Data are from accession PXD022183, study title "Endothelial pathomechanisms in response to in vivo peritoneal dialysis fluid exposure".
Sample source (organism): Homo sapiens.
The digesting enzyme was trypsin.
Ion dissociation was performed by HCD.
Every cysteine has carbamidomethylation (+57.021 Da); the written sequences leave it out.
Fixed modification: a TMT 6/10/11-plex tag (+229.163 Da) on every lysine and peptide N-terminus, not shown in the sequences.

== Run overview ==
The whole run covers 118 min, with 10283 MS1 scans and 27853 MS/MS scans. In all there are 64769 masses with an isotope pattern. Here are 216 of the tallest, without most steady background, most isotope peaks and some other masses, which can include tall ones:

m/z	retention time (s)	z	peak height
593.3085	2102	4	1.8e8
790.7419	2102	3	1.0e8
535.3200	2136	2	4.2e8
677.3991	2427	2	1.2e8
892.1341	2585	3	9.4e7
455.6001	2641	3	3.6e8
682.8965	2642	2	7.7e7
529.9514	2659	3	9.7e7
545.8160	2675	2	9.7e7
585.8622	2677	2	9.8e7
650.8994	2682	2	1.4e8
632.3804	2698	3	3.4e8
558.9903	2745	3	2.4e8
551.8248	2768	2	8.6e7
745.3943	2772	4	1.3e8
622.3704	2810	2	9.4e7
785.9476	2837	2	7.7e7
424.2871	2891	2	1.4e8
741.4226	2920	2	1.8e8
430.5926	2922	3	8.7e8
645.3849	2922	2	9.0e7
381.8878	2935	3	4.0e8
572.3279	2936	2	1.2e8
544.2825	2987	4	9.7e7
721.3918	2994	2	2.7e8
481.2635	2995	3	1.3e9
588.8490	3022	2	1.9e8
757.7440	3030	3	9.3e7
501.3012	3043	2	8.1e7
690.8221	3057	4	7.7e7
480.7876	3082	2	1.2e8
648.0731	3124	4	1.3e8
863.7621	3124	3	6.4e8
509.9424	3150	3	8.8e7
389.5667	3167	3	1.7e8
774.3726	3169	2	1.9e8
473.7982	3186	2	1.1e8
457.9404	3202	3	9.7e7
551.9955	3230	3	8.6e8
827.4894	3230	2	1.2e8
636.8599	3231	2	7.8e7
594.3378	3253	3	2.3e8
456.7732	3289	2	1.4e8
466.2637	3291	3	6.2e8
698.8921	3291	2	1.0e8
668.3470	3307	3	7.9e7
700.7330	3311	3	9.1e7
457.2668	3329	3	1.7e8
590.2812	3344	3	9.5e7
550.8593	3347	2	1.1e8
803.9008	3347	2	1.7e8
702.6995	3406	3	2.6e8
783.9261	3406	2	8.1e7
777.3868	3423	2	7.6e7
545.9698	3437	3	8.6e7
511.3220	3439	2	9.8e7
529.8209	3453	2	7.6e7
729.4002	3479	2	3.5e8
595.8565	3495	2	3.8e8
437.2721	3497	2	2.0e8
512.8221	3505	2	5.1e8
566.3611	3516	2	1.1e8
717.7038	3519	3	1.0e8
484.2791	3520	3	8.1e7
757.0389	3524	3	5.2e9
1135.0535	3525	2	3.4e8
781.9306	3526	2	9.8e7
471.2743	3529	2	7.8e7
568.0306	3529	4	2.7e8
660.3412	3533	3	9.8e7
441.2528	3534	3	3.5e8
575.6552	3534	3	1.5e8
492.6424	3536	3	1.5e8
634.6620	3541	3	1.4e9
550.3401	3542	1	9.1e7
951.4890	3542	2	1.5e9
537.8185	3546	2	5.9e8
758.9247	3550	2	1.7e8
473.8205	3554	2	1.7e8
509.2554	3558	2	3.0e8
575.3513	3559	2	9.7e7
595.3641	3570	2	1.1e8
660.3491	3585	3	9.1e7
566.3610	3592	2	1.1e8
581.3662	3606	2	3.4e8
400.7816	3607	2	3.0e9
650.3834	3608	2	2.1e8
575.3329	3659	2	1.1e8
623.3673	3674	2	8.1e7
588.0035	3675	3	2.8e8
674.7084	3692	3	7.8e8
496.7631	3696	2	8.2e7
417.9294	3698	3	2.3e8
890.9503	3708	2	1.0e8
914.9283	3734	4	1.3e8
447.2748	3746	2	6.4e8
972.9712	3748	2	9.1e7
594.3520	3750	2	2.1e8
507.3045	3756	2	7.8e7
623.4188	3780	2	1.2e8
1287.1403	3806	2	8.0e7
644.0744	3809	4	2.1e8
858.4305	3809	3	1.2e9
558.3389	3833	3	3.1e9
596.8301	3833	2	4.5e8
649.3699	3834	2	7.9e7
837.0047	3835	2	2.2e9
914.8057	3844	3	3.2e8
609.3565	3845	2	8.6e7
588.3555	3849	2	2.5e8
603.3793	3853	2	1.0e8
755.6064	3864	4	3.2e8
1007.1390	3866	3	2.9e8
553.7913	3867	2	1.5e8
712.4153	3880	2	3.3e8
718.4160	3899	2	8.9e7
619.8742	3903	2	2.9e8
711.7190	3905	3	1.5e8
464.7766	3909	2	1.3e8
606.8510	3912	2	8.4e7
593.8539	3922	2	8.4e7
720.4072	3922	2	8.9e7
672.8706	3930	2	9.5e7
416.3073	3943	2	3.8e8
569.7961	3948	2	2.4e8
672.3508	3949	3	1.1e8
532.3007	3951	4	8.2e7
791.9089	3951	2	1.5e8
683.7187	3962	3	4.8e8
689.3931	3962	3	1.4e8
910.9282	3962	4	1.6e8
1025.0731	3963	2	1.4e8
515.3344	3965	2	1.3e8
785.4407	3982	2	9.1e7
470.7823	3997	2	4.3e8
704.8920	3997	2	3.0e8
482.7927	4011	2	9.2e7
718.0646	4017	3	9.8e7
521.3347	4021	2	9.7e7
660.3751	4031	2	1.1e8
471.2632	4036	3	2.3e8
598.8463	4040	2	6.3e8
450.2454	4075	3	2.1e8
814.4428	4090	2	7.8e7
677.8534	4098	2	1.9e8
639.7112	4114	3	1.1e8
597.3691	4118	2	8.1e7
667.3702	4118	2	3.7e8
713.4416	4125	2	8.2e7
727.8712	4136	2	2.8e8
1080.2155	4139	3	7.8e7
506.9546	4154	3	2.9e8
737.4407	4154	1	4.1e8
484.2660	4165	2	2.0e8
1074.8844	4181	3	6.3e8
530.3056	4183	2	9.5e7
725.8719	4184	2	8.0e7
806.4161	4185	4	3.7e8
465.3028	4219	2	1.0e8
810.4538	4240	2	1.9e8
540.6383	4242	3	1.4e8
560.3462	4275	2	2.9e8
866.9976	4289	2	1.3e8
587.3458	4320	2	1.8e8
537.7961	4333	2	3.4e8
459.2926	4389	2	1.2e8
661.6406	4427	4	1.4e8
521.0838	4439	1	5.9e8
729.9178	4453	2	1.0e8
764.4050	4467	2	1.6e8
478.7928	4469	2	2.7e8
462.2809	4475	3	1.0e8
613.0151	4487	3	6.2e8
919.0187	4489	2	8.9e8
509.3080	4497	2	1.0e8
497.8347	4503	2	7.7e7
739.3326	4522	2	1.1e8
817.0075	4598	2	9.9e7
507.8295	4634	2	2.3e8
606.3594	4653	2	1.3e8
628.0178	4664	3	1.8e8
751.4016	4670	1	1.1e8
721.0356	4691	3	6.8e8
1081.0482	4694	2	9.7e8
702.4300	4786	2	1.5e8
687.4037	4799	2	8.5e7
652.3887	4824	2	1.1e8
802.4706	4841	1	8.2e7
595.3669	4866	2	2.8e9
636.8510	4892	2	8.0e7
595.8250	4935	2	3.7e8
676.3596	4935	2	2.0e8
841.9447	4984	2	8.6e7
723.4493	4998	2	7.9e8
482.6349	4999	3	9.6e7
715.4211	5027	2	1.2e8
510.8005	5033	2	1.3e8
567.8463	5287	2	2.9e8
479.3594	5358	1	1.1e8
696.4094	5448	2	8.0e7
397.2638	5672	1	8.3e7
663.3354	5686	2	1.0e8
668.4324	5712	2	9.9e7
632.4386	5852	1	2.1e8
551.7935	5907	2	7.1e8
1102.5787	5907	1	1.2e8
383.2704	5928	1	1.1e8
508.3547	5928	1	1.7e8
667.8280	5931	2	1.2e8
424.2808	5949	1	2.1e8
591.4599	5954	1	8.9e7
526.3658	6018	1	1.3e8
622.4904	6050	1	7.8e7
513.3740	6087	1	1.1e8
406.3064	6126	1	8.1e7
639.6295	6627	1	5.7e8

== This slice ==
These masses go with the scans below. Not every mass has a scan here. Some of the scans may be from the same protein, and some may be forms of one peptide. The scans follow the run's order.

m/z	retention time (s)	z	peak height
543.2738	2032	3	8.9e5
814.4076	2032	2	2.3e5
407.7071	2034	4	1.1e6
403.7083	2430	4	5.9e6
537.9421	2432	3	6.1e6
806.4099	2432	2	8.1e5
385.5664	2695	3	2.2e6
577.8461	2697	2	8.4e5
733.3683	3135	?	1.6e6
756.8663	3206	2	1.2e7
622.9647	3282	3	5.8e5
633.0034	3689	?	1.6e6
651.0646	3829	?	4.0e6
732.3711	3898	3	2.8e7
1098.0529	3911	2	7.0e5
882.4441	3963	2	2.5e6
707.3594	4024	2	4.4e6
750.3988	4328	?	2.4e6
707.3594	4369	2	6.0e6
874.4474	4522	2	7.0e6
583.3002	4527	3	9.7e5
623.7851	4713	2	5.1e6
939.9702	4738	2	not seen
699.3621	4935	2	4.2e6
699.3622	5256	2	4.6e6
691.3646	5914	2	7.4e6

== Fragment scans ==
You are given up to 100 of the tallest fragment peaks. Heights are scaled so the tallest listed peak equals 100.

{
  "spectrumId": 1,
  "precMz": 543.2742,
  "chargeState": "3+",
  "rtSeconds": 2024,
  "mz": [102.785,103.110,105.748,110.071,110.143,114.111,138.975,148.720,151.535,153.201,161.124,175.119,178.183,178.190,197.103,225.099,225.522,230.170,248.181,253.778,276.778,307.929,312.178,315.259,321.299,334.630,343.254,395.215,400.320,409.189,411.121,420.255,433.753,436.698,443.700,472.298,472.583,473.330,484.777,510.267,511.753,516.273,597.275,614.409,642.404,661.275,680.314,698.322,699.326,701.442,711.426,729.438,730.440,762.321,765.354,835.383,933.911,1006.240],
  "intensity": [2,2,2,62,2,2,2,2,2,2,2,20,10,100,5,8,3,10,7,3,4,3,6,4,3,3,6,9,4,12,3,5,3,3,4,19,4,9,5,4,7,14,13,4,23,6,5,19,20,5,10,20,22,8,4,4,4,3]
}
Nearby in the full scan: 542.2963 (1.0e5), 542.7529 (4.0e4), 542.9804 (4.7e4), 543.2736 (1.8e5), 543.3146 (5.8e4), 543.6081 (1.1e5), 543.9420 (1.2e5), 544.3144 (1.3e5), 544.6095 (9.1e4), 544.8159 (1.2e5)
Ion assignments: y1 +R at 175.119; y2 +H at 312.178; y5 +SDM[Oxidation] at 661.275; y6 +T at 762.321; b1 +L at 343.254; b2 +E at 472.298; b4 +AV at 642.404; b5 +S at 729.438; b6^2 +H at 433.753; y3-64 at 395.215; y5-64 at 597.275; y6-64 at 698.322; y7-64 at 835.383; b5-18 at 711.426; a1 at 315.259; a4 at 614.409; a5 at 701.442; imm. H at 110.071; whole tag at 230.170
Candidate: LEAVSHTSDM[Oxidation]HR, probability 99%
Source protein: Adenylyl cyclase-associated protein 1 (CAP1, Q01518)

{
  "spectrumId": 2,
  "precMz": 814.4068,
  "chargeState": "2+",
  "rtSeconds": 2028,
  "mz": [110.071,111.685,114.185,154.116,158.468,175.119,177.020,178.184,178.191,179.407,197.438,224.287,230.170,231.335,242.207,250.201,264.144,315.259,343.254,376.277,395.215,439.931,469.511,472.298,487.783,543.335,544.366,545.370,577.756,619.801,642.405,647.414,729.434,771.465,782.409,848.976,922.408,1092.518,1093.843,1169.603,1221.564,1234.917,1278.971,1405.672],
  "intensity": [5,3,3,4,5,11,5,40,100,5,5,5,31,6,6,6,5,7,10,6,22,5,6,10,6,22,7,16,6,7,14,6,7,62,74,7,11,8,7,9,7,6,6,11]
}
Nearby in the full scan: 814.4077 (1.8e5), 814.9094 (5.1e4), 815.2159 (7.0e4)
The same neutral mass as scan 1, in a different charge state and at about the same time. Recurring here: scan 1's b1, b2, b4, b5 and y1.
Ion assignments: y1 +R at 175.119; b1 +L at 343.254; b2 +E at 472.298; b3 +A at 543.335; b4 +V at 642.405; b5 +S at 729.434; b9 at 1169.603; y3-64 at 395.215; y10-64 at 1092.518; y11-64 at 1221.564; a1 at 315.259; p-64^2 at 782.409; imm. H at 110.071; whole tag at 230.170
Candidate: LEAVSHTSDM[Oxidation]HR, probability 99%
Source protein: Adenylyl cyclase-associated protein 1 (CAP1, Q01518)

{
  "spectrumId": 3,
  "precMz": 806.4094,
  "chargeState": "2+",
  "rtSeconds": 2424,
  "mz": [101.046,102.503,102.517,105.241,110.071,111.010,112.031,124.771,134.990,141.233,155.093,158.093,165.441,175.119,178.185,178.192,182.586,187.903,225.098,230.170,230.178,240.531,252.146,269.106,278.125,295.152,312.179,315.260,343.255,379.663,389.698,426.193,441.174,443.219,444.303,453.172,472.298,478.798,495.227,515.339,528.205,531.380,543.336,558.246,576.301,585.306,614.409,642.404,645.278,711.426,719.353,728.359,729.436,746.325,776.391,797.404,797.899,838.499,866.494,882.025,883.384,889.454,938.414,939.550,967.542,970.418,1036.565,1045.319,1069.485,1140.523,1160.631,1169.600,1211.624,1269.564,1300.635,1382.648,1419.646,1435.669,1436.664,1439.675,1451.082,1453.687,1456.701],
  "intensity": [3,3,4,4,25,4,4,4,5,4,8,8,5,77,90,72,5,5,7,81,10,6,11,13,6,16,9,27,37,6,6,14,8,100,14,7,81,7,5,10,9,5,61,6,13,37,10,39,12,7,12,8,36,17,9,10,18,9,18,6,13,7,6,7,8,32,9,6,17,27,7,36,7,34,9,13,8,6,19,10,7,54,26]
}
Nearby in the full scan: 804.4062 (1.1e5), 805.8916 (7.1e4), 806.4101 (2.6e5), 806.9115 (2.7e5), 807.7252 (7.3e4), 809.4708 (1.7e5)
Relative to scan 2, this peptide measures about 15.99 Da lighter. Recurring here: that scan's b1, b2, b3, b4, b5, b9 and y1.
Ion assignments: y1 +R at 175.119; y2 +H at 312.179; y3 +M at 443.219; y4 +D at 558.246; y5 +S at 645.278; y6 +T at 746.325; y7 +H at 883.384; y8 +S at 970.418; y9 +V at 1069.485; y10 +A at 1140.523; y11 +E at 1269.564; b1 +L at 343.255; b2 +E at 472.298; b3 +A at 543.336; b4 +V at 642.404; b5 +S at 729.436; b6 +H at 866.494; b7 +T at 967.542; b9 +SD at 1169.600; b9^2 at 585.306; b10 +M at 1300.635; b11^2 +H at 719.353; y1-17 at 158.093; y2-17 at 295.152; y3-17 at 426.193; b5-18 at 711.426; b8-18 at 1036.565; b9-18^2 at 576.301; a1 at 315.260; a2 at 444.303; a3 at 515.339; a4 at 614.409; a6 at 838.499; a7 at 939.550; p-18^2 at 797.404; p-17^2 at 797.899; int. SH at 225.098; int. MH at 269.106; int. HTSD at 441.174; imm. H at 110.071; whole tag at 230.170
Candidate: LEAVSHTSDMHR, probability 99%
Source protein: Adenylyl cyclase-associated protein 1 (CAP1, Q01518)

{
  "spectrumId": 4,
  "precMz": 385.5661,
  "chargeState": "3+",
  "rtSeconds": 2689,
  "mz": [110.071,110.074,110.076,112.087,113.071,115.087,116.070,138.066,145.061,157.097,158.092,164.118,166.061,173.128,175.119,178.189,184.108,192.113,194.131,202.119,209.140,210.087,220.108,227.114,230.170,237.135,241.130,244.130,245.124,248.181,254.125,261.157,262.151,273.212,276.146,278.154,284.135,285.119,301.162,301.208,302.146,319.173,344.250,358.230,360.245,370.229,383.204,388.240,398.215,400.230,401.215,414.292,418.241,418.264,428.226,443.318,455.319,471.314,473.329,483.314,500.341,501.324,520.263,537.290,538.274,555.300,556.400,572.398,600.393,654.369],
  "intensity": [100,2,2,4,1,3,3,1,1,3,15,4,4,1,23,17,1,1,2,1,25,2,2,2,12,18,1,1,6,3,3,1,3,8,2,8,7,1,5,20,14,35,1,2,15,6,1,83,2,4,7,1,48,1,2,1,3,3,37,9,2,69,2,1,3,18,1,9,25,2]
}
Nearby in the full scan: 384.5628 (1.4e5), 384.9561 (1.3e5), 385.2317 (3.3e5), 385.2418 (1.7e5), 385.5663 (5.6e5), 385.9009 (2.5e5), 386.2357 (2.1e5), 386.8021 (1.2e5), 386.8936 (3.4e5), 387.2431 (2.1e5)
Ion assignments: y1 +R at 175.119; y2 +S at 262.151; y3 +G at 319.173; y4 +V at 418.241; y5 +H at 555.300; y5^2 at 278.154; y6 +V at 654.369; b1 +A at 301.208; b2 +S at 388.240; b3 +L at 501.324; b4 +V at 600.393; y1-17 at 158.092; y2-17 at 245.124; y3-18 at 301.162; y3-17 at 302.146; y4-18 at 400.230; y4-17 at 401.215; y5-18 at 537.290; y5-17 at 538.274; b2-18 at 370.229; b3-18 at 483.314; a1 at 273.212; a2 at 360.245; a3 at 473.329; a4 at 572.398; int. GS at 145.061; int. VG at 157.097; int. VH-28 at 209.140; int. VH at 237.135; int. VGS at 244.130; imm. H at 110.071; imm. R-17 at 112.087; whole tag at 230.170
Candidate: ASLVHVGSR, probability 99%
Source protein: von Willebrand factor A domain-containing protein 1 (VWA1, Q6PCB0)

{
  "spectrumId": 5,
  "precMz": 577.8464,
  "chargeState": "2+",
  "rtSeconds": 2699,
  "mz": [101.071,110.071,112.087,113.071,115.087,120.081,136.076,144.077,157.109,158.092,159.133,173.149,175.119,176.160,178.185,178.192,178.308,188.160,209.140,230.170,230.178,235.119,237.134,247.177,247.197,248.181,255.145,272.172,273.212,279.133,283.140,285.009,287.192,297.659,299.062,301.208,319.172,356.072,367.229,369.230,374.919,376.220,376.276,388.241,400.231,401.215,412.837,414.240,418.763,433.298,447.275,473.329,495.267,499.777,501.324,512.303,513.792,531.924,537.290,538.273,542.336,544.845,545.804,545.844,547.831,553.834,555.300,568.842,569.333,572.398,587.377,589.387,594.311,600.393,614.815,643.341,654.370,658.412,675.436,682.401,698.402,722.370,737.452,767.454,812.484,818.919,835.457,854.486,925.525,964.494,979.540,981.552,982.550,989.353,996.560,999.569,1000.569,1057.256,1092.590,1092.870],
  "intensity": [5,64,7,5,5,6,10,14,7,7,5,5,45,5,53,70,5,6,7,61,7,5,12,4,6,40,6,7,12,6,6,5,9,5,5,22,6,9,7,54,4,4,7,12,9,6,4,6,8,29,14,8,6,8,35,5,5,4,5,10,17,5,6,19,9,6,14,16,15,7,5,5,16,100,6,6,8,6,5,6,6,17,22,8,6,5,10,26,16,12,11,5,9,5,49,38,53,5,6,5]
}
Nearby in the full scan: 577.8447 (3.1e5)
The same neutral mass as scan 4, in a different charge state and at about the same time. The peaks in common include scan 4's b1, b2, b3, b4, y1, y3, y5 and y6.
Ion assignments: y1 +R at 175.119; y3 +GS at 319.172; y5 +HV at 555.300; y6 +V at 654.370; y7 +L at 767.454; y8 +S at 854.486; b1 +A at 301.208; b2 +S at 388.241; b3 +L at 501.324; b4 +V at 600.393; b5 +H at 737.452; b5^2 at 369.230; b6^2 +V at 418.763; b7^2 +G at 447.275; y1-18 at 157.109; y1-17 at 158.092; y4-18 at 400.231; y4-17 at 401.215; y5-18 at 537.290; y5-17 at 538.273; a1 at 273.212; a3 at 473.329; a4 at 572.398; p-18^2 at 568.842; p-17^2 at 569.333; imm. H at 110.071; imm. R-17 at 112.087; whole tag at 230.170
Candidate: ASLVHVGSR, probability 99%
Source protein: von Willebrand factor A domain-containing protein 1 (VWA1, Q6PCB0)

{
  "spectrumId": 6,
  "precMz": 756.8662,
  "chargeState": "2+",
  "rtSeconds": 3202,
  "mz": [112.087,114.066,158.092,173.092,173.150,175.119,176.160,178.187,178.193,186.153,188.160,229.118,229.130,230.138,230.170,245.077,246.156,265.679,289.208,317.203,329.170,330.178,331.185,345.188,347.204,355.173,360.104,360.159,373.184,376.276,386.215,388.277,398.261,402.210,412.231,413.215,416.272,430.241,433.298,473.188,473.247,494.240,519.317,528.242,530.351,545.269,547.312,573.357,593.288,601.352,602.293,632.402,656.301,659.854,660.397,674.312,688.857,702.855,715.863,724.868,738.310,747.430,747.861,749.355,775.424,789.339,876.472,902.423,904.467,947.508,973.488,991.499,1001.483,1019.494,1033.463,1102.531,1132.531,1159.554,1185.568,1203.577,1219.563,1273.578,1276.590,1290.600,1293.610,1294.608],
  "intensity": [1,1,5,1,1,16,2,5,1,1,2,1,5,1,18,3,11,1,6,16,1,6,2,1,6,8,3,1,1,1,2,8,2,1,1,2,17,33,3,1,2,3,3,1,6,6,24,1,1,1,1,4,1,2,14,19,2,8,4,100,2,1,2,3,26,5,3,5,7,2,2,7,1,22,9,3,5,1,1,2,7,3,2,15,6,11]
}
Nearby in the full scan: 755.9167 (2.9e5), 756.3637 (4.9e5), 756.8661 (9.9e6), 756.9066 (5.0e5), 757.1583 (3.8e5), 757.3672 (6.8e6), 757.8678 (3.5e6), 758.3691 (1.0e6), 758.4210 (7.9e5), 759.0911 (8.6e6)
Ion assignments: y1 +R at 175.119; y2 +A at 246.156; y3 +T at 347.204; y4 +M[Oxidation] at 494.240; y6 +ED at 738.310; b1 +S at 317.203; b2 +V at 416.272; b3 +M at 547.312; b4 +I at 660.397; b5 +D at 775.424; b6 +E at 904.467; b7 +D at 1019.494; y1-17 at 158.092; y2-17 at 229.130; y3-17 at 330.178; y4-64 at 430.241; y5-64 at 545.269; y6-64 at 674.312; y7-64 at 789.339; y8-64 at 902.423; y9-64 at 1033.463; y10-64 at 1132.531; b2-18 at 398.261; b7-18 at 1001.483; b8-64 at 1102.531; b9-64 at 1203.577; a1 at 289.208; a2 at 388.277; a3 at 519.317; a4 at 632.402; a5 at 747.430; a6 at 876.472; a7 at 991.499; p-64^2 at 724.868; p-18^2 at 747.861; int. DED at 360.104; int. MID at 360.159; int. IDED at 473.188; imm. R-17 at 112.087; whole tag at 230.170
Candidate: SVMIDEDM[Oxidation]TAR, probability 99%
Source protein: Scaffold protein ILK (ILK, Q13418)

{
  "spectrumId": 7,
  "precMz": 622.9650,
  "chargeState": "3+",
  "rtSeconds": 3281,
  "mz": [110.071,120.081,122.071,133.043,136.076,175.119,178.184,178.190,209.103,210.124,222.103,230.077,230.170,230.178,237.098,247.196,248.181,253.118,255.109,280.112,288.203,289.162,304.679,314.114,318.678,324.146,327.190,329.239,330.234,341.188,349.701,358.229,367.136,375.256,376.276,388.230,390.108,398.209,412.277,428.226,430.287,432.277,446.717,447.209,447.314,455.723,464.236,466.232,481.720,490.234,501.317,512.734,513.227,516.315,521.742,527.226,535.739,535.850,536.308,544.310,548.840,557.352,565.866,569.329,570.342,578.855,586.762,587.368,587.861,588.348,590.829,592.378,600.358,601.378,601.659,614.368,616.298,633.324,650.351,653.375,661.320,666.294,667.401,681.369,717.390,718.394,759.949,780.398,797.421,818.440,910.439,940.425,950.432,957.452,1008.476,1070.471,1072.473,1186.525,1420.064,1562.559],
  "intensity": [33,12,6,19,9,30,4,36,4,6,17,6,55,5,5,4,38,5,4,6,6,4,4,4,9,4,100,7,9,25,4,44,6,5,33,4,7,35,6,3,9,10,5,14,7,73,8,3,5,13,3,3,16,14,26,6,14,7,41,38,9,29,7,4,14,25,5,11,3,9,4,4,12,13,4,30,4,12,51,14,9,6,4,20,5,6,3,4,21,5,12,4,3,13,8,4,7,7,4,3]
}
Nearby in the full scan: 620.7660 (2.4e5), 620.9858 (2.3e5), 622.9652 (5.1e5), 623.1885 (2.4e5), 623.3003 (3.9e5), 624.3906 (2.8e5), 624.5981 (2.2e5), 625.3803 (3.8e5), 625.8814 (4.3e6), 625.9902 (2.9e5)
Ion assignments: y1 +K at 376.276; y2 +C at 536.308; y3 +N at 650.351; y4 +F at 797.421; y5 +C at 957.452; y6 +D at 1072.473; y7 +N at 1186.525; b1 +Q at 358.229; b2 +W at 544.310; b3 +H at 681.369; b3^2 at 341.188; b4^2 +N at 398.209; b5 +D at 910.439; b5^2 at 455.723; b6 +C at 1070.471; b6^2 at 535.739; b8^2 +FN at 666.294; y3-17 at 633.324; y4-17 at 780.398; y5-17 at 940.425; b5-18^2 at 446.717; b5-17^2 at 447.209; b6-17^2 at 527.226; a1 at 330.234; a2 at 516.315; a3 at 653.375; int. ND at 230.077; int. WH at 324.146; int. HND at 367.136; int. NDC at 390.108; imm. H at 110.071; imm. F at 120.081; imm. C(cam) at 133.043; whole tag at 230.170
Candidate: QWHNDCFNCK, probability 99%
Source protein: Four and a half LIM domains protein 2 (FHL2, Q14192)

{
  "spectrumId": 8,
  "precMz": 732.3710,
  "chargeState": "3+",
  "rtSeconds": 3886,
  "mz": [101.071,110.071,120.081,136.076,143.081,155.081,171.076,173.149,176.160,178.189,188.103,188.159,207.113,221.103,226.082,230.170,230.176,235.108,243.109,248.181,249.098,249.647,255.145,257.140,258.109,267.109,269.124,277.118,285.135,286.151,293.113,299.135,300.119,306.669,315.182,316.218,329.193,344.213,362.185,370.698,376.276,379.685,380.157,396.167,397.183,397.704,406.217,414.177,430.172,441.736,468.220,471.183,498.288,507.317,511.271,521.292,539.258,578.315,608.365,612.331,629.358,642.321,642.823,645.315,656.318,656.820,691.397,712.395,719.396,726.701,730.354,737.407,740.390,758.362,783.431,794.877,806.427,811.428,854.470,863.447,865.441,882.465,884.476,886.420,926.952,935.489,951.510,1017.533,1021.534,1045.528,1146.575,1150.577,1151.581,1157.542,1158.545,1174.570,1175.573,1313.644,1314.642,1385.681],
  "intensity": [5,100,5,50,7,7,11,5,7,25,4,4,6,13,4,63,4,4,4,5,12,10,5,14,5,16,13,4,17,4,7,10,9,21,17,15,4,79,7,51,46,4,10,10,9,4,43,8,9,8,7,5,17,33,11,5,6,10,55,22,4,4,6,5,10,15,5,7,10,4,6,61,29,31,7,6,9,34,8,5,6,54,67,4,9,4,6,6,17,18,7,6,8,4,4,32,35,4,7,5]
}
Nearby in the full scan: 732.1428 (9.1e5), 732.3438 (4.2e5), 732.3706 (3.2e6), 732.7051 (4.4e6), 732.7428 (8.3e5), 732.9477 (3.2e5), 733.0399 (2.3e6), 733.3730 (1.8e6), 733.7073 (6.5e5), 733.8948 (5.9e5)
Ion assignments: y1 +K at 376.276; y2 +M at 507.317; y3 +T at 608.365; y4 +E at 737.407; y5 +F at 884.476; y6 +H at 1021.534; y6^2 at 511.271; y7 +E at 1150.577; y8 +Y at 1313.644; b1 +N at 344.213; b3 +PG at 498.288; b4 +N at 612.331; b5 +Q at 740.390; b6 +A at 811.428; b7 +A at 882.465; b8 +Y at 1045.528; b9 +E at 1174.570; b10^2 +H at 656.318; y4-18 at 719.396; b7-17 at 865.441; b9-17 at 1157.542; a1 at 316.218; a5 at 712.395; a6 at 783.431; a7 at 854.470; a8 at 1017.533; a9 at 1146.575; p-17^3 at 726.701; int. AA at 143.081; int. PG at 155.081; int. AY-28 at 207.113; int. AY at 235.108; int. NQ at 243.109; int. EH-18 at 249.098; int. HF-28 at 257.140; int. EH at 267.109; int. PGN at 269.124; int. FE at 277.118; int. HF at 285.135; int. YE at 293.113; int. EHF-18 at 396.167; int. PGNQ at 397.183; int. EHF at 414.177; int. YEH at 430.172; int. PGNQA at 468.220; int. PGNQAA at 539.258; imm. Q at 101.071; imm. H at 110.071; imm. F at 120.081; imm. Y at 136.076; whole tag at 230.170; b10^2 13C at 656.820; y7 13C at 1151.581; b9-17 13C at 1158.545; b9 13C at 1175.573
Candidate: NPGNQAAYEHFETMK, probability 99%
Source protein: Vinculin (VCL, P18206)

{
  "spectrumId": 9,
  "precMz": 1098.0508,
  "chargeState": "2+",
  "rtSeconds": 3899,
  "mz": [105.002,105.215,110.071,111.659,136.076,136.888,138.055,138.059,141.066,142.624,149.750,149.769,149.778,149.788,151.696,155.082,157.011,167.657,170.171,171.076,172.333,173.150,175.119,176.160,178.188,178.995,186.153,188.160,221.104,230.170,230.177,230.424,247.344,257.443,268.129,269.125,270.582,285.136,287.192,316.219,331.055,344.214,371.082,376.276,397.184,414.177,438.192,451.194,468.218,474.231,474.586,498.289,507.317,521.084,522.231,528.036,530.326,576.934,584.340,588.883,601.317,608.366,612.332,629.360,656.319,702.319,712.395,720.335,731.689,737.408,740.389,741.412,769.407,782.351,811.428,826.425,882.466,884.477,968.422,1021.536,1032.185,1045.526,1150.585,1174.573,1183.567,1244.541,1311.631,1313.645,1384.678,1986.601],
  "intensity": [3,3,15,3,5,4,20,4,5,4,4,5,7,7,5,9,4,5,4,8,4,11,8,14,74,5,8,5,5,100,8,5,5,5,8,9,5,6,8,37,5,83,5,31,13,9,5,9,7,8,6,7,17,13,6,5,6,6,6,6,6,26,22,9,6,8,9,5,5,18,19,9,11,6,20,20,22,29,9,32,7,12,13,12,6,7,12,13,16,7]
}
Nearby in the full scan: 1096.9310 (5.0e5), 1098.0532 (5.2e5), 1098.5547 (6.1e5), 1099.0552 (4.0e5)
The same neutral mass as scan 8, at another charge and at about the same time. The peaks in common include that scan's y1, y2, y3, y4, y5, y6, y7 and y8.
Ion assignments: y1 +K at 376.276; y2 +M at 507.317; y3 +T at 608.366; y4 +E at 737.408; y5 +F at 884.477; y6 +H at 1021.536; y7 +E at 1150.585; y8 +Y at 1313.645; y9 +A at 1384.678; b1 +N at 344.214; b3 +PG at 498.289; b4 +N at 612.332; b5 +Q at 740.389; b6 +A at 811.428; b7 +A at 882.466; b8 +Y at 1045.526; b9 +E at 1174.573; b10 +H at 1311.631; b10^2 at 656.319; a1 at 316.219; a4 at 584.340; a5 at 712.395; int. PG at 155.082; int. PGN at 269.125; int. HF at 285.136; int. PGNQ at 397.184; int. EHF at 414.177; int. PGNQA at 468.218; imm. H at 110.071; imm. Y at 136.076; whole tag at 230.170
Candidate: NPGNQAAYEHFETMK, probability 99%
Source protein: Vinculin (VCL, P18206)

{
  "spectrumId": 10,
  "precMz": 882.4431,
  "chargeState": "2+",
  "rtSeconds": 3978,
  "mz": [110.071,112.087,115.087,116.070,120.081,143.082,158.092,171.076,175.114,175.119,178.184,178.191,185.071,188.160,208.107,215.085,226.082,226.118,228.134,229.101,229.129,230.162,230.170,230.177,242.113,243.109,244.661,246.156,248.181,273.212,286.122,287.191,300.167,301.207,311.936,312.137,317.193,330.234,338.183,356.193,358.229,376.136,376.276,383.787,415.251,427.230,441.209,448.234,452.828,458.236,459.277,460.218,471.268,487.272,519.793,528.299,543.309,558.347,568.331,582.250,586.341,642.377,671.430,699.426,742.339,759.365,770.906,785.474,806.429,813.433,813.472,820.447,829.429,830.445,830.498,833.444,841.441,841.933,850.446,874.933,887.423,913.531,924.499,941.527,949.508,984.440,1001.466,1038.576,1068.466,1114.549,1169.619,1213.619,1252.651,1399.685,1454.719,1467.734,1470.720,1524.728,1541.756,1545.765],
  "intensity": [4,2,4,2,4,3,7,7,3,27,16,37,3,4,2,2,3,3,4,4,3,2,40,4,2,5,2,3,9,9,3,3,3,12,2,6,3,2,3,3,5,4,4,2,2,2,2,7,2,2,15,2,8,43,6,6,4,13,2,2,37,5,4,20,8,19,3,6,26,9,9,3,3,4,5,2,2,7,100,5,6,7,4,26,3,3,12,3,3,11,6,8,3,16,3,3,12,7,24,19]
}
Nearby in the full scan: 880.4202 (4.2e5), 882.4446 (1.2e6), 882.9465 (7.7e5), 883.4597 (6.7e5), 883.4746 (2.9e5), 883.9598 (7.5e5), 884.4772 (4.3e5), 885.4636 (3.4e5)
Ion assignments: y1 +R at 175.119; y2 +A at 246.156; y3 +A at 317.193; y4 +M at 448.234; b1 +A at 301.207; b2 +G at 358.229; b3 +E at 487.272; b4 +V at 586.341; b5 +I at 699.426; b6 +N at 813.472; b7 +Q at 941.527; b8 +P at 1038.576; b9 +M at 1169.619; y1-17 at 158.092; y2-17 at 229.129; y3-17 at 300.167; y7-64 at 759.365; y8-64 at 887.423; y9-64 at 1001.466; y10-64 at 1114.549; y11-64 at 1213.619; y13-64 at 1399.685; b4-18 at 568.331; b7-17 at 924.499; b10-64 at 1252.651; a1 at 273.212; a2 at 330.234; a3 at 459.277; a4 at 558.347; a5 at 671.430; a6 at 785.474; a7 at 913.531; p-64^2 at 850.446; int. INQ at 356.193; int. PMM[Oxidation] at 376.136; imm. R-17 at 112.087; whole tag at 230.170
Candidate: AGEVINQPMM[Oxidation]MAAR, probability 85% / AGEVINQPM[Oxidation]MMAAR, probability 10%
These differ only in where the modification sits.
Source protein: Vinculin (VCL, P18206)

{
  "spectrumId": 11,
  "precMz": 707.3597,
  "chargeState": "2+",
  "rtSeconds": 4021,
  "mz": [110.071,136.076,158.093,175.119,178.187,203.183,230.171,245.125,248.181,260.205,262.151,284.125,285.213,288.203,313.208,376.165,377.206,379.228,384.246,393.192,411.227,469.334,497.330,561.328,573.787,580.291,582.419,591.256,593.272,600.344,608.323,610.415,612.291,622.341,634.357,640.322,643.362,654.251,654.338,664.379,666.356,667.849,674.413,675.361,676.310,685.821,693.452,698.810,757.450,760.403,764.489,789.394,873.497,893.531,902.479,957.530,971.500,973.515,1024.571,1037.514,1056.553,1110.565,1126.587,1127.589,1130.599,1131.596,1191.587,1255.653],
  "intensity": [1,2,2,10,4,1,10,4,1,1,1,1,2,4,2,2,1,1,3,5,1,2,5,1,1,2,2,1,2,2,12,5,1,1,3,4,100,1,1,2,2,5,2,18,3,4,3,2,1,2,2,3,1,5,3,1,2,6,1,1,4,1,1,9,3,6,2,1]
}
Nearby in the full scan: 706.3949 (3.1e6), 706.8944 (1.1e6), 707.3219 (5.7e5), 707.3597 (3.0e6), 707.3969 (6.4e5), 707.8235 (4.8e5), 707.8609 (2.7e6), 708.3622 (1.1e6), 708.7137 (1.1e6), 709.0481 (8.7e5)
Ion assignments: y1 +R at 175.119; y2 +S at 262.151; y3 +M at 393.192; y5 +AE at 593.272; y9 at 1037.514; b1 +M[Oxidation] at 377.206; b3 +AL at 561.328; b4 +L at 674.413; y1-17 at 158.093; y2-17 at 245.125; y3-17 at 376.165; y6-64 at 676.310; y7-64 at 789.394; y8-64 at 902.479; y9-64 at 973.515; b2-64 at 384.246; b3-64 at 497.330; b4-64 at 610.415; b5-64 at 757.450; b7-64 at 957.530; p-64^2 at 675.361; whole tag at 230.171
Candidate: M[Oxidation]ALLM[Oxidation]AEMSR, probability 90%
Source protein: Vinculin (VCL, P18206)

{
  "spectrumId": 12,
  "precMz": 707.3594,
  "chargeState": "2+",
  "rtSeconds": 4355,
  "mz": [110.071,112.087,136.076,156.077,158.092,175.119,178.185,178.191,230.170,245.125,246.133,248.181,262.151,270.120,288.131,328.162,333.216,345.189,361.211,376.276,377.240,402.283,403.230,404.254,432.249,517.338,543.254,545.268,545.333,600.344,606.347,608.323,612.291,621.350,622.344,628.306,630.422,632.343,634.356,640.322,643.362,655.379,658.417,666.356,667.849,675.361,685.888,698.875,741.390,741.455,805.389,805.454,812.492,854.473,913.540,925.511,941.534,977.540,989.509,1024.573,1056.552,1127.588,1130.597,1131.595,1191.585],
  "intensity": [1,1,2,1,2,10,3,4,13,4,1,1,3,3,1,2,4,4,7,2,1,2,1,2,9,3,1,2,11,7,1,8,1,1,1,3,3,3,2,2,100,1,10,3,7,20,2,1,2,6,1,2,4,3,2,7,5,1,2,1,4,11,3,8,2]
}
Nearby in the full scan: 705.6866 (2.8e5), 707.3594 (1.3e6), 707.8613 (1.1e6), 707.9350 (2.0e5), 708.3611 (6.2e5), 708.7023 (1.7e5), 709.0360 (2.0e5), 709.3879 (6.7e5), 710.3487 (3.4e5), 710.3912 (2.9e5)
Ion assignments: y1 +R at 175.119; y2 +S at 262.151; b1 +M at 361.211; b2 +A at 432.249; b3 +L at 545.333; b4 +L at 658.417; b5 +M[Oxidation] at 805.454; y1-17 at 158.092; y2-17 at 245.125; y3-64 at 345.189; y5-64 at 545.268; y7-64 at 805.389; y9-64 at 989.509; b5-64 at 741.455; b6-64 at 812.492; b7-64 at 941.534; a1 at 333.216; a2 at 404.254; a3 at 517.338; a4 at 630.422; p-64^2 at 675.361; imm. R-17 at 112.087; whole tag at 230.170
Candidate: MALLM[Oxidation]AEM[Oxidation]SR, probability 99%
Source protein: Vinculin (VCL, P18206)

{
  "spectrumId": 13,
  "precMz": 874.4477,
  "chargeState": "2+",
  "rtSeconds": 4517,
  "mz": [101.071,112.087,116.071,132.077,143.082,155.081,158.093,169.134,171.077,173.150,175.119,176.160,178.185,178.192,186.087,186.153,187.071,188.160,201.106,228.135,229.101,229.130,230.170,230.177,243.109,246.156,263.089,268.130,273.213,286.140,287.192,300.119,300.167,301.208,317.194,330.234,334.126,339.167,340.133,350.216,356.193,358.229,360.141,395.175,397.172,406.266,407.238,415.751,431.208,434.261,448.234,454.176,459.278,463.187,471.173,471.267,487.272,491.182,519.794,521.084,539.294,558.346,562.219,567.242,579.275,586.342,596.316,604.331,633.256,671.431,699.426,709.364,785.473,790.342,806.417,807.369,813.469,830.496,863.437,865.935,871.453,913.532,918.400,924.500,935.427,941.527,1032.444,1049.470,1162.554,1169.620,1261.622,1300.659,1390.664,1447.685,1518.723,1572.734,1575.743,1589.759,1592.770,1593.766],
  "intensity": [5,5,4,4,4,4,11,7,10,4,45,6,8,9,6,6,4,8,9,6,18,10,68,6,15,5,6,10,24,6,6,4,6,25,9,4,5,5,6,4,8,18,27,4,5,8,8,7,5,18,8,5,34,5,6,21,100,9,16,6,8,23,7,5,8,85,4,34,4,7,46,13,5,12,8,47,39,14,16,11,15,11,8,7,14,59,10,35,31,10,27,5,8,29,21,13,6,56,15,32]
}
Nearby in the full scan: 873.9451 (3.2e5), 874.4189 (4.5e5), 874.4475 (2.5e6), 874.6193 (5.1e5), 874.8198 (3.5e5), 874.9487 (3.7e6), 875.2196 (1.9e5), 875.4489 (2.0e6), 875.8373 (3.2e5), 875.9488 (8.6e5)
Against scan 10, the neutral mass is about 15.99 Da lighter. Recurring here: that scan's b5, b6, b7, b9, y1, y2, y3 and y4.
Ion assignments: y1 +R at 175.119; y2 +A at 246.156; y3 +A at 317.194; y4 +M at 448.234; y5 +M at 579.275; y7 +PM at 807.369; y8 +Q at 935.427; y9 +N at 1049.470; y10 +I at 1162.554; y11 +V at 1261.622; y12 +E at 1390.664; y13 +G at 1447.685; b1 +A at 301.208; b2 +G at 358.229; b3 +E at 487.272; b4 +V at 586.342; b5 +I at 699.426; b6 +N at 813.469; b7 +Q at 941.527; b9 +PM at 1169.620; b10 +M at 1300.659; y1-17 at 158.093; y2-17 at 229.130; y3-17 at 300.167; y4-17 at 431.208; y7-17 at 790.342; y8-17 at 918.400; y9-17 at 1032.444; b7-17 at 924.500; a1 at 273.213; a2 at 330.234; a3 at 459.278; a4 at 558.346; a5 at 671.431; a6 at 785.473; a7 at 913.532; p-17^2 at 865.935; int. AA at 143.082; int. GE at 187.071; int. PM-28 at 201.106; int. IN at 228.135; int. PM at 229.101; int. NQ at 243.109; int. MM at 263.089; int. GEV-18 at 268.130; int. GEV at 286.140; int. MMA at 334.126; int. INQ at 356.193; int. PMM at 360.141; int. PMMM at 491.182; int. PMMMA at 562.219; int. PMMMAA at 633.256; imm. Q at 101.071; imm. R-17 at 112.087; whole tag at 230.170
Candidate: AGEVINQPMMMAAR, probability 99%
Source protein: Vinculin (VCL, P18206)

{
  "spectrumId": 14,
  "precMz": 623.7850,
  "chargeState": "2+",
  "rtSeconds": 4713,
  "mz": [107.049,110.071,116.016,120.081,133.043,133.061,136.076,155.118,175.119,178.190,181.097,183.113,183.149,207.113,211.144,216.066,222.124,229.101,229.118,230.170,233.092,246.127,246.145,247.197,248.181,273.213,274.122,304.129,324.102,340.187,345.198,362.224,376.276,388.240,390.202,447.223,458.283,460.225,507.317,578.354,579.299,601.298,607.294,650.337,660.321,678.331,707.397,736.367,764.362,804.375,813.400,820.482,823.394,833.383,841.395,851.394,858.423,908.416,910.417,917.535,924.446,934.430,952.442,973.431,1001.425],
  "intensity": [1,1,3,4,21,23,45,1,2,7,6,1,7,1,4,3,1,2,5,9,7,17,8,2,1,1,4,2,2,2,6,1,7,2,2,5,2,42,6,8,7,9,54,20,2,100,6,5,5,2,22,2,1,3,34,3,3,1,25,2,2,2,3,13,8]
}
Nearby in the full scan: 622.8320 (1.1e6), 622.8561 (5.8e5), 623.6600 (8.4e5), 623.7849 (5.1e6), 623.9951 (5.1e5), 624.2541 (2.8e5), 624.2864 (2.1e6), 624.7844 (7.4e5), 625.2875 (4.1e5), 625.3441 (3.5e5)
Ion assignments: y1 +N at 133.061; y2 +L at 246.145; b1 +D at 345.198; b2 +D at 460.225; b3 +F at 607.294; b4 +A at 678.331; b5 +Y at 841.395; b6 +C at 1001.425; y2-17 at 229.118; b4-18 at 660.321; a3 at 579.299; a4 at 650.337; a5 at 813.400; a6 at 973.431; int. CL-28 at 246.127; int. CL at 274.122; int. YC at 324.102; imm. F at 120.081; imm. C(cam) at 133.043; imm. Y at 136.076; whole tag at 230.170
Candidate: DDFAYCLN, probability 99%
Source protein: Four and a half LIM domains protein 2 (FHL2, Q14192)

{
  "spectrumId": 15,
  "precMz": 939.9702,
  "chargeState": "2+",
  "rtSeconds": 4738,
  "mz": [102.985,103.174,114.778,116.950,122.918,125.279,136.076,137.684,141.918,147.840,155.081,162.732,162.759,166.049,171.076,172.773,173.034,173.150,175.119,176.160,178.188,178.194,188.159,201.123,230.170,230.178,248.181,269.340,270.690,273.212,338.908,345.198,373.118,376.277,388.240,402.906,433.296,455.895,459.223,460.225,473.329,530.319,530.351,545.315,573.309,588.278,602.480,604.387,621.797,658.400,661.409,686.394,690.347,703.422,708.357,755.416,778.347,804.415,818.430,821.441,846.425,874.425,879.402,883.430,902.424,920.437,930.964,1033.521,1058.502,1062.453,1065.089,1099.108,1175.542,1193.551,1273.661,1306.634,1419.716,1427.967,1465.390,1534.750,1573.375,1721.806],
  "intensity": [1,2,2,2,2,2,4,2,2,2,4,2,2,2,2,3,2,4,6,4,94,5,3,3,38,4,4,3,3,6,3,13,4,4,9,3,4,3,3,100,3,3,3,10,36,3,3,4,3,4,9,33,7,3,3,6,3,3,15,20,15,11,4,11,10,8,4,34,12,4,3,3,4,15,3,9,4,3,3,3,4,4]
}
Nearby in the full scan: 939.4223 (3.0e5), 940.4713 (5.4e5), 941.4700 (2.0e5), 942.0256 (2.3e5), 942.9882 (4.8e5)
Ion assignments: y3 +KDI at 604.387; y4 +G at 661.409; y5 +C at 821.441; y7 +PD at 1033.521; y8 +C at 1193.551; y9 +L at 1306.634; y10 +I at 1419.716; y11 +D at 1534.750; b1 +D at 345.198; b2 +D at 460.225; b3 +I at 573.309; b4 +L at 686.394; b5 +C at 846.425; b7 +PD at 1058.502; b11^2 at 874.425; y5-17 at 804.415; y8-18 at 1175.542; y8-18^2 at 588.278; a3 at 545.315; a4 at 658.400; a5 at 818.430; p-18^2 at 930.964; int. CPD at 373.118; int. DCGK at 690.347; int. PDCGKD at 902.424; whole tag at 230.170
Candidate: DDILCPDCGKDI, probability 99%
Source protein: Four and a half LIM domains protein 2 (FHL2, Q14192)

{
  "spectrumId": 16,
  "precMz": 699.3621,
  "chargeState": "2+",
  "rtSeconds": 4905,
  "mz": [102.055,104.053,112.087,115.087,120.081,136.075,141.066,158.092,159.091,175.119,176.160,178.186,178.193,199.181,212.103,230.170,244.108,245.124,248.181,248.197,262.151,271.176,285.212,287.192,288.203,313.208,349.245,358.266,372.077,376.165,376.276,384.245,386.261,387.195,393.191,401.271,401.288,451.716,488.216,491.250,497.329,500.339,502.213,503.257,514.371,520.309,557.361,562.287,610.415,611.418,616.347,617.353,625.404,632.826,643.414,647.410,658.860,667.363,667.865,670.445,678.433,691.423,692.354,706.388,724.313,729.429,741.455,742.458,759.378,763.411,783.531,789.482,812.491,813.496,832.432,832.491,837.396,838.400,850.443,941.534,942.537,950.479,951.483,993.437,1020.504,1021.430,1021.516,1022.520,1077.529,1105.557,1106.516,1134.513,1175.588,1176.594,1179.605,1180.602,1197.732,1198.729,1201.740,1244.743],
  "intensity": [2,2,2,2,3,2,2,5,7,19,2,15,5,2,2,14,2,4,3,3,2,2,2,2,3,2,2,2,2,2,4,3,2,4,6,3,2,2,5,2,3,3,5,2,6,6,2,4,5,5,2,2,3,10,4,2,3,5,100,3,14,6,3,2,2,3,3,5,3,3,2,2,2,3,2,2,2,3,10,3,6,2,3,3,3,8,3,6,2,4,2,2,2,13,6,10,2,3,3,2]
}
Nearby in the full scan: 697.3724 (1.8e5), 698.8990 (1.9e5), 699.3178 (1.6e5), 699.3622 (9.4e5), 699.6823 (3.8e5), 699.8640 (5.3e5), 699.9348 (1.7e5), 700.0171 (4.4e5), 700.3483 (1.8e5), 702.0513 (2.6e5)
Compared with scan 11, this peptide measures about 16.00 Da lighter. Recurring here: that scan's y1, y2 and y3. Moved by the same mass: that scan's y9 to 1021.516.
Ion assignments: y1 +R at 175.119; y2 +S at 262.151; y3 +M at 393.191; y6 +MAE at 724.313; y7 +L at 837.396; y8 +L at 950.479; y9 +A at 1021.516; y1-17 at 158.092; y2-17 at 245.124; y3-17 at 376.165; b2-64 at 384.245; b3-64 at 497.329; b4-64 at 610.415; b5-64 at 741.455; b6-64 at 812.491; b7-64 at 941.534; p-64^2 at 667.363; imm. E at 102.055; imm. M at 104.053; imm. R-17 at 112.087; whole tag at 230.170
Candidate: M[Oxidation]ALLMAEMSR, probability 90%
Source protein: Vinculin (VCL, P18206)

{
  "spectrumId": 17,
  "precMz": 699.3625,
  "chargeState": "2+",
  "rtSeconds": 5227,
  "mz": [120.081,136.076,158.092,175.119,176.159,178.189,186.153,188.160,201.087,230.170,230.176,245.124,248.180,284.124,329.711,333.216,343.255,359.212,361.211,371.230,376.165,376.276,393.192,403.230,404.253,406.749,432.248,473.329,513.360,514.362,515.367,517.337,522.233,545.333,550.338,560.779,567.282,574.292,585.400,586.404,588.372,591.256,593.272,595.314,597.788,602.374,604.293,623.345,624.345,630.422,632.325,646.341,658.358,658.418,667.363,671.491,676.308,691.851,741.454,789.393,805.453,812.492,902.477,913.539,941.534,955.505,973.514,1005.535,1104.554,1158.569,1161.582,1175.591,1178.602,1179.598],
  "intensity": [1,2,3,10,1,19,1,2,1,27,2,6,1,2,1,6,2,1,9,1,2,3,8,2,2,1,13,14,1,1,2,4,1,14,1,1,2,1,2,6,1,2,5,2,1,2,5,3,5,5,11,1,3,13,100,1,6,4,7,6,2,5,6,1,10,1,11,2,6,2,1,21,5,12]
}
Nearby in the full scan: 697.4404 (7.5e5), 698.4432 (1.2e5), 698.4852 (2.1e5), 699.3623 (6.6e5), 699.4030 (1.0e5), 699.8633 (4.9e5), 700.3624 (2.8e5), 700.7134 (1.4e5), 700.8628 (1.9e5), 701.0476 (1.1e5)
Against scan 12, this peptide measures about 15.99 Da lighter. Shared peaks include that scan's b1, b2, b3, b4, b5 and y1.
Ion assignments: y1 +R at 175.119; y3 +MS at 393.192; y4 +E at 522.233; y5 +A at 593.272; b1 +M at 361.211; b2 +A at 432.248; b3 +L at 545.333; b4 +L at 658.418; b5 +M[Oxidation] at 805.453; b7 +AE at 1005.535; y1-17 at 158.092; y2-17 at 245.124; y3-17 at 376.165; y6-64 at 676.308; y7-64 at 789.393; y8-64 at 902.477; y9-64 at 973.514; b5-64 at 741.454; b6-64 at 812.492; b7-64 at 941.534; a1 at 333.216; a2 at 404.253; a3 at 517.337; a4 at 630.422; p-64^2 at 667.363; whole tag at 230.170
Candidate: MALLM[Oxidation]AEMSR, probability 99%
Source protein: Vinculin (VCL, P18206)

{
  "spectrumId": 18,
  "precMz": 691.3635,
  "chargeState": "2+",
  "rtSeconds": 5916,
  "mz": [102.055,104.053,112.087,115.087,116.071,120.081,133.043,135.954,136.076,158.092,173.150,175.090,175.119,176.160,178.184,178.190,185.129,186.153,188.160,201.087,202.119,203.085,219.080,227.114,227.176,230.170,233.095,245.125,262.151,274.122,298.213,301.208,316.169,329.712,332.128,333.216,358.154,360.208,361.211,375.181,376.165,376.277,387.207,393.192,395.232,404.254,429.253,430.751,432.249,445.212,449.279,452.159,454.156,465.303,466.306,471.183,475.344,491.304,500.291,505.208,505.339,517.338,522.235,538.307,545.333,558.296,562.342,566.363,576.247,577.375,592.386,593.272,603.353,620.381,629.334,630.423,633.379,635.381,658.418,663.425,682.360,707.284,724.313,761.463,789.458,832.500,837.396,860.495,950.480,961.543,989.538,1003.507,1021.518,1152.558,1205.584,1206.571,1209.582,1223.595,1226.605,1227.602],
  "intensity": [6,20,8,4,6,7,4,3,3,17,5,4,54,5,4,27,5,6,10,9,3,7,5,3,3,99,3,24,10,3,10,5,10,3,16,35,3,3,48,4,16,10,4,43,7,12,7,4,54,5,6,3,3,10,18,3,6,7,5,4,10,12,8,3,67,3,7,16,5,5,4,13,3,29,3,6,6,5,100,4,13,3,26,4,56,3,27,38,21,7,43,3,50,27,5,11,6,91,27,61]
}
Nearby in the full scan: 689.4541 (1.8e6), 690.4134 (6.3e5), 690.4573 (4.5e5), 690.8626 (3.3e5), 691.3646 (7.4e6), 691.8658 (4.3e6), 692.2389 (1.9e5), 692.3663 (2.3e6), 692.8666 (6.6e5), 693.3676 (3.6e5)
Relative to scan 16, the neutral mass is about 16.00 Da lighter. The peaks in common include that scan's y1, y2, y3, y6, y7, y8 and y9.
Ion assignments: y1 +R at 175.119; y2 +S at 262.151; y3 +M at 393.192; y4 +E at 522.235; y5 +A at 593.272; y6 +M at 724.313; y7 +L at 837.396; y8 +L at 950.480; y9 +A at 1021.518; b1 +M at 361.211; b2 +A at 432.249; b3 +L at 545.333; b4 +L at 658.418; b5 +M at 789.458; b6 +A at 860.495; b7 +E at 989.538; y1-17 at 158.092; y2-17 at 245.125; y3-18 at 375.181; y3-17 at 376.165; y4-17 at 505.208; y5-17 at 576.247; y6-17 at 707.284; y9-18 at 1003.507; a1 at 333.216; a2 at 404.254; a3 at 517.338; a4 at 630.423; a5 at 761.463; a6 at 832.500; a7 at 961.543; p-18^2 at 682.360; int. MA-28 at 175.090; int. AL at 185.129; int. AE at 201.087; int. MA at 203.085; int. MS at 219.080; int. LL at 227.176; int. ALL at 298.213; int. LMA at 316.169; int. MAE at 332.128; int. ALLM at 429.253; int. LMAE at 445.212; imm. E at 102.055; imm. M at 104.053; imm. R-17 at 112.087; whole tag at 230.170
Candidate: MALLMAEMSR, probability 99%
Source protein: Vinculin (VCL, P18206)

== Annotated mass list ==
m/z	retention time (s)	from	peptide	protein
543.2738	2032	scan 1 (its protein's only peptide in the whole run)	LEAVSHTSDM[Oxidation]HR	CAP1 (rests on one peptide)
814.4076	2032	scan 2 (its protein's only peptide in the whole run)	LEAVSHTSDM[Oxidation]HR	CAP1 (rests on one peptide)
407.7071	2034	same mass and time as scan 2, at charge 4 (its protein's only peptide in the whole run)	LEAVSHTSDM[Oxidation]HR	CAP1 (rests on one peptide)
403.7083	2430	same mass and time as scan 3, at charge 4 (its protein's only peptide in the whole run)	LEAVSHTSDMHR	CAP1 (rests on one peptide)
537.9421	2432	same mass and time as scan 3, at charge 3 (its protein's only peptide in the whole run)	LEAVSHTSDMHR	CAP1 (rests on one peptide)
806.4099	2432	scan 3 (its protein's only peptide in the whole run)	LEAVSHTSDMHR	CAP1 (rests on one peptide)
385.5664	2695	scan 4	ASLVHVGSR	VWA1
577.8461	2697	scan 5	ASLVHVGSR	VWA1
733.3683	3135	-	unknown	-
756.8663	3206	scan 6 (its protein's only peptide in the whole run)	SVMIDEDM[Oxidation]TAR	ILK (rests on one peptide)
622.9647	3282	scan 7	QWHNDCFNCK	FHL2
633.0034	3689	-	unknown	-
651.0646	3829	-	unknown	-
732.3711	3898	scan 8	NPGNQAAYEHFETMK	VCL
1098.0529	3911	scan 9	NPGNQAAYEHFETMK	VCL
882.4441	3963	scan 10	AGEVINQPMM[Oxidation]MAAR (site uncertain)	VCL
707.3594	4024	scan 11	M[Oxidation]ALLM[Oxidation]AEMSR	VCL
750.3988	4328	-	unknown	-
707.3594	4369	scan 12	MALLM[Oxidation]AEM[Oxidation]SR	VCL
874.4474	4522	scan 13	AGEVINQPMMMAAR	VCL
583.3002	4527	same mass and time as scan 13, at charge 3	AGEVINQPMMMAAR	VCL
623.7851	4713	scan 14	DDFAYCLN	FHL2
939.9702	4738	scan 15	DDILCPDCGKDI	FHL2
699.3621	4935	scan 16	M[Oxidation]ALLMAEMSR	VCL
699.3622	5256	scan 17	MALLM[Oxidation]AEMSR	VCL
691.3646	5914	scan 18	MALLMAEMSR	VCL

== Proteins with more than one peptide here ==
- Scans 7, 14 and 15: 3 peptides of Four and a half LIM domains protein 2 (FHL2, Q14192). These scans cover residues 204-211, 243-252 and 268-279 of its 279 residues.
- Scans 8, 9, 10, 11, 12, 13, 16, 17 and 18: 3 peptides of Vinculin (VCL, P18206). These scans cover residues 685-699, 890-903 and 994-1003 of its 1134 residues.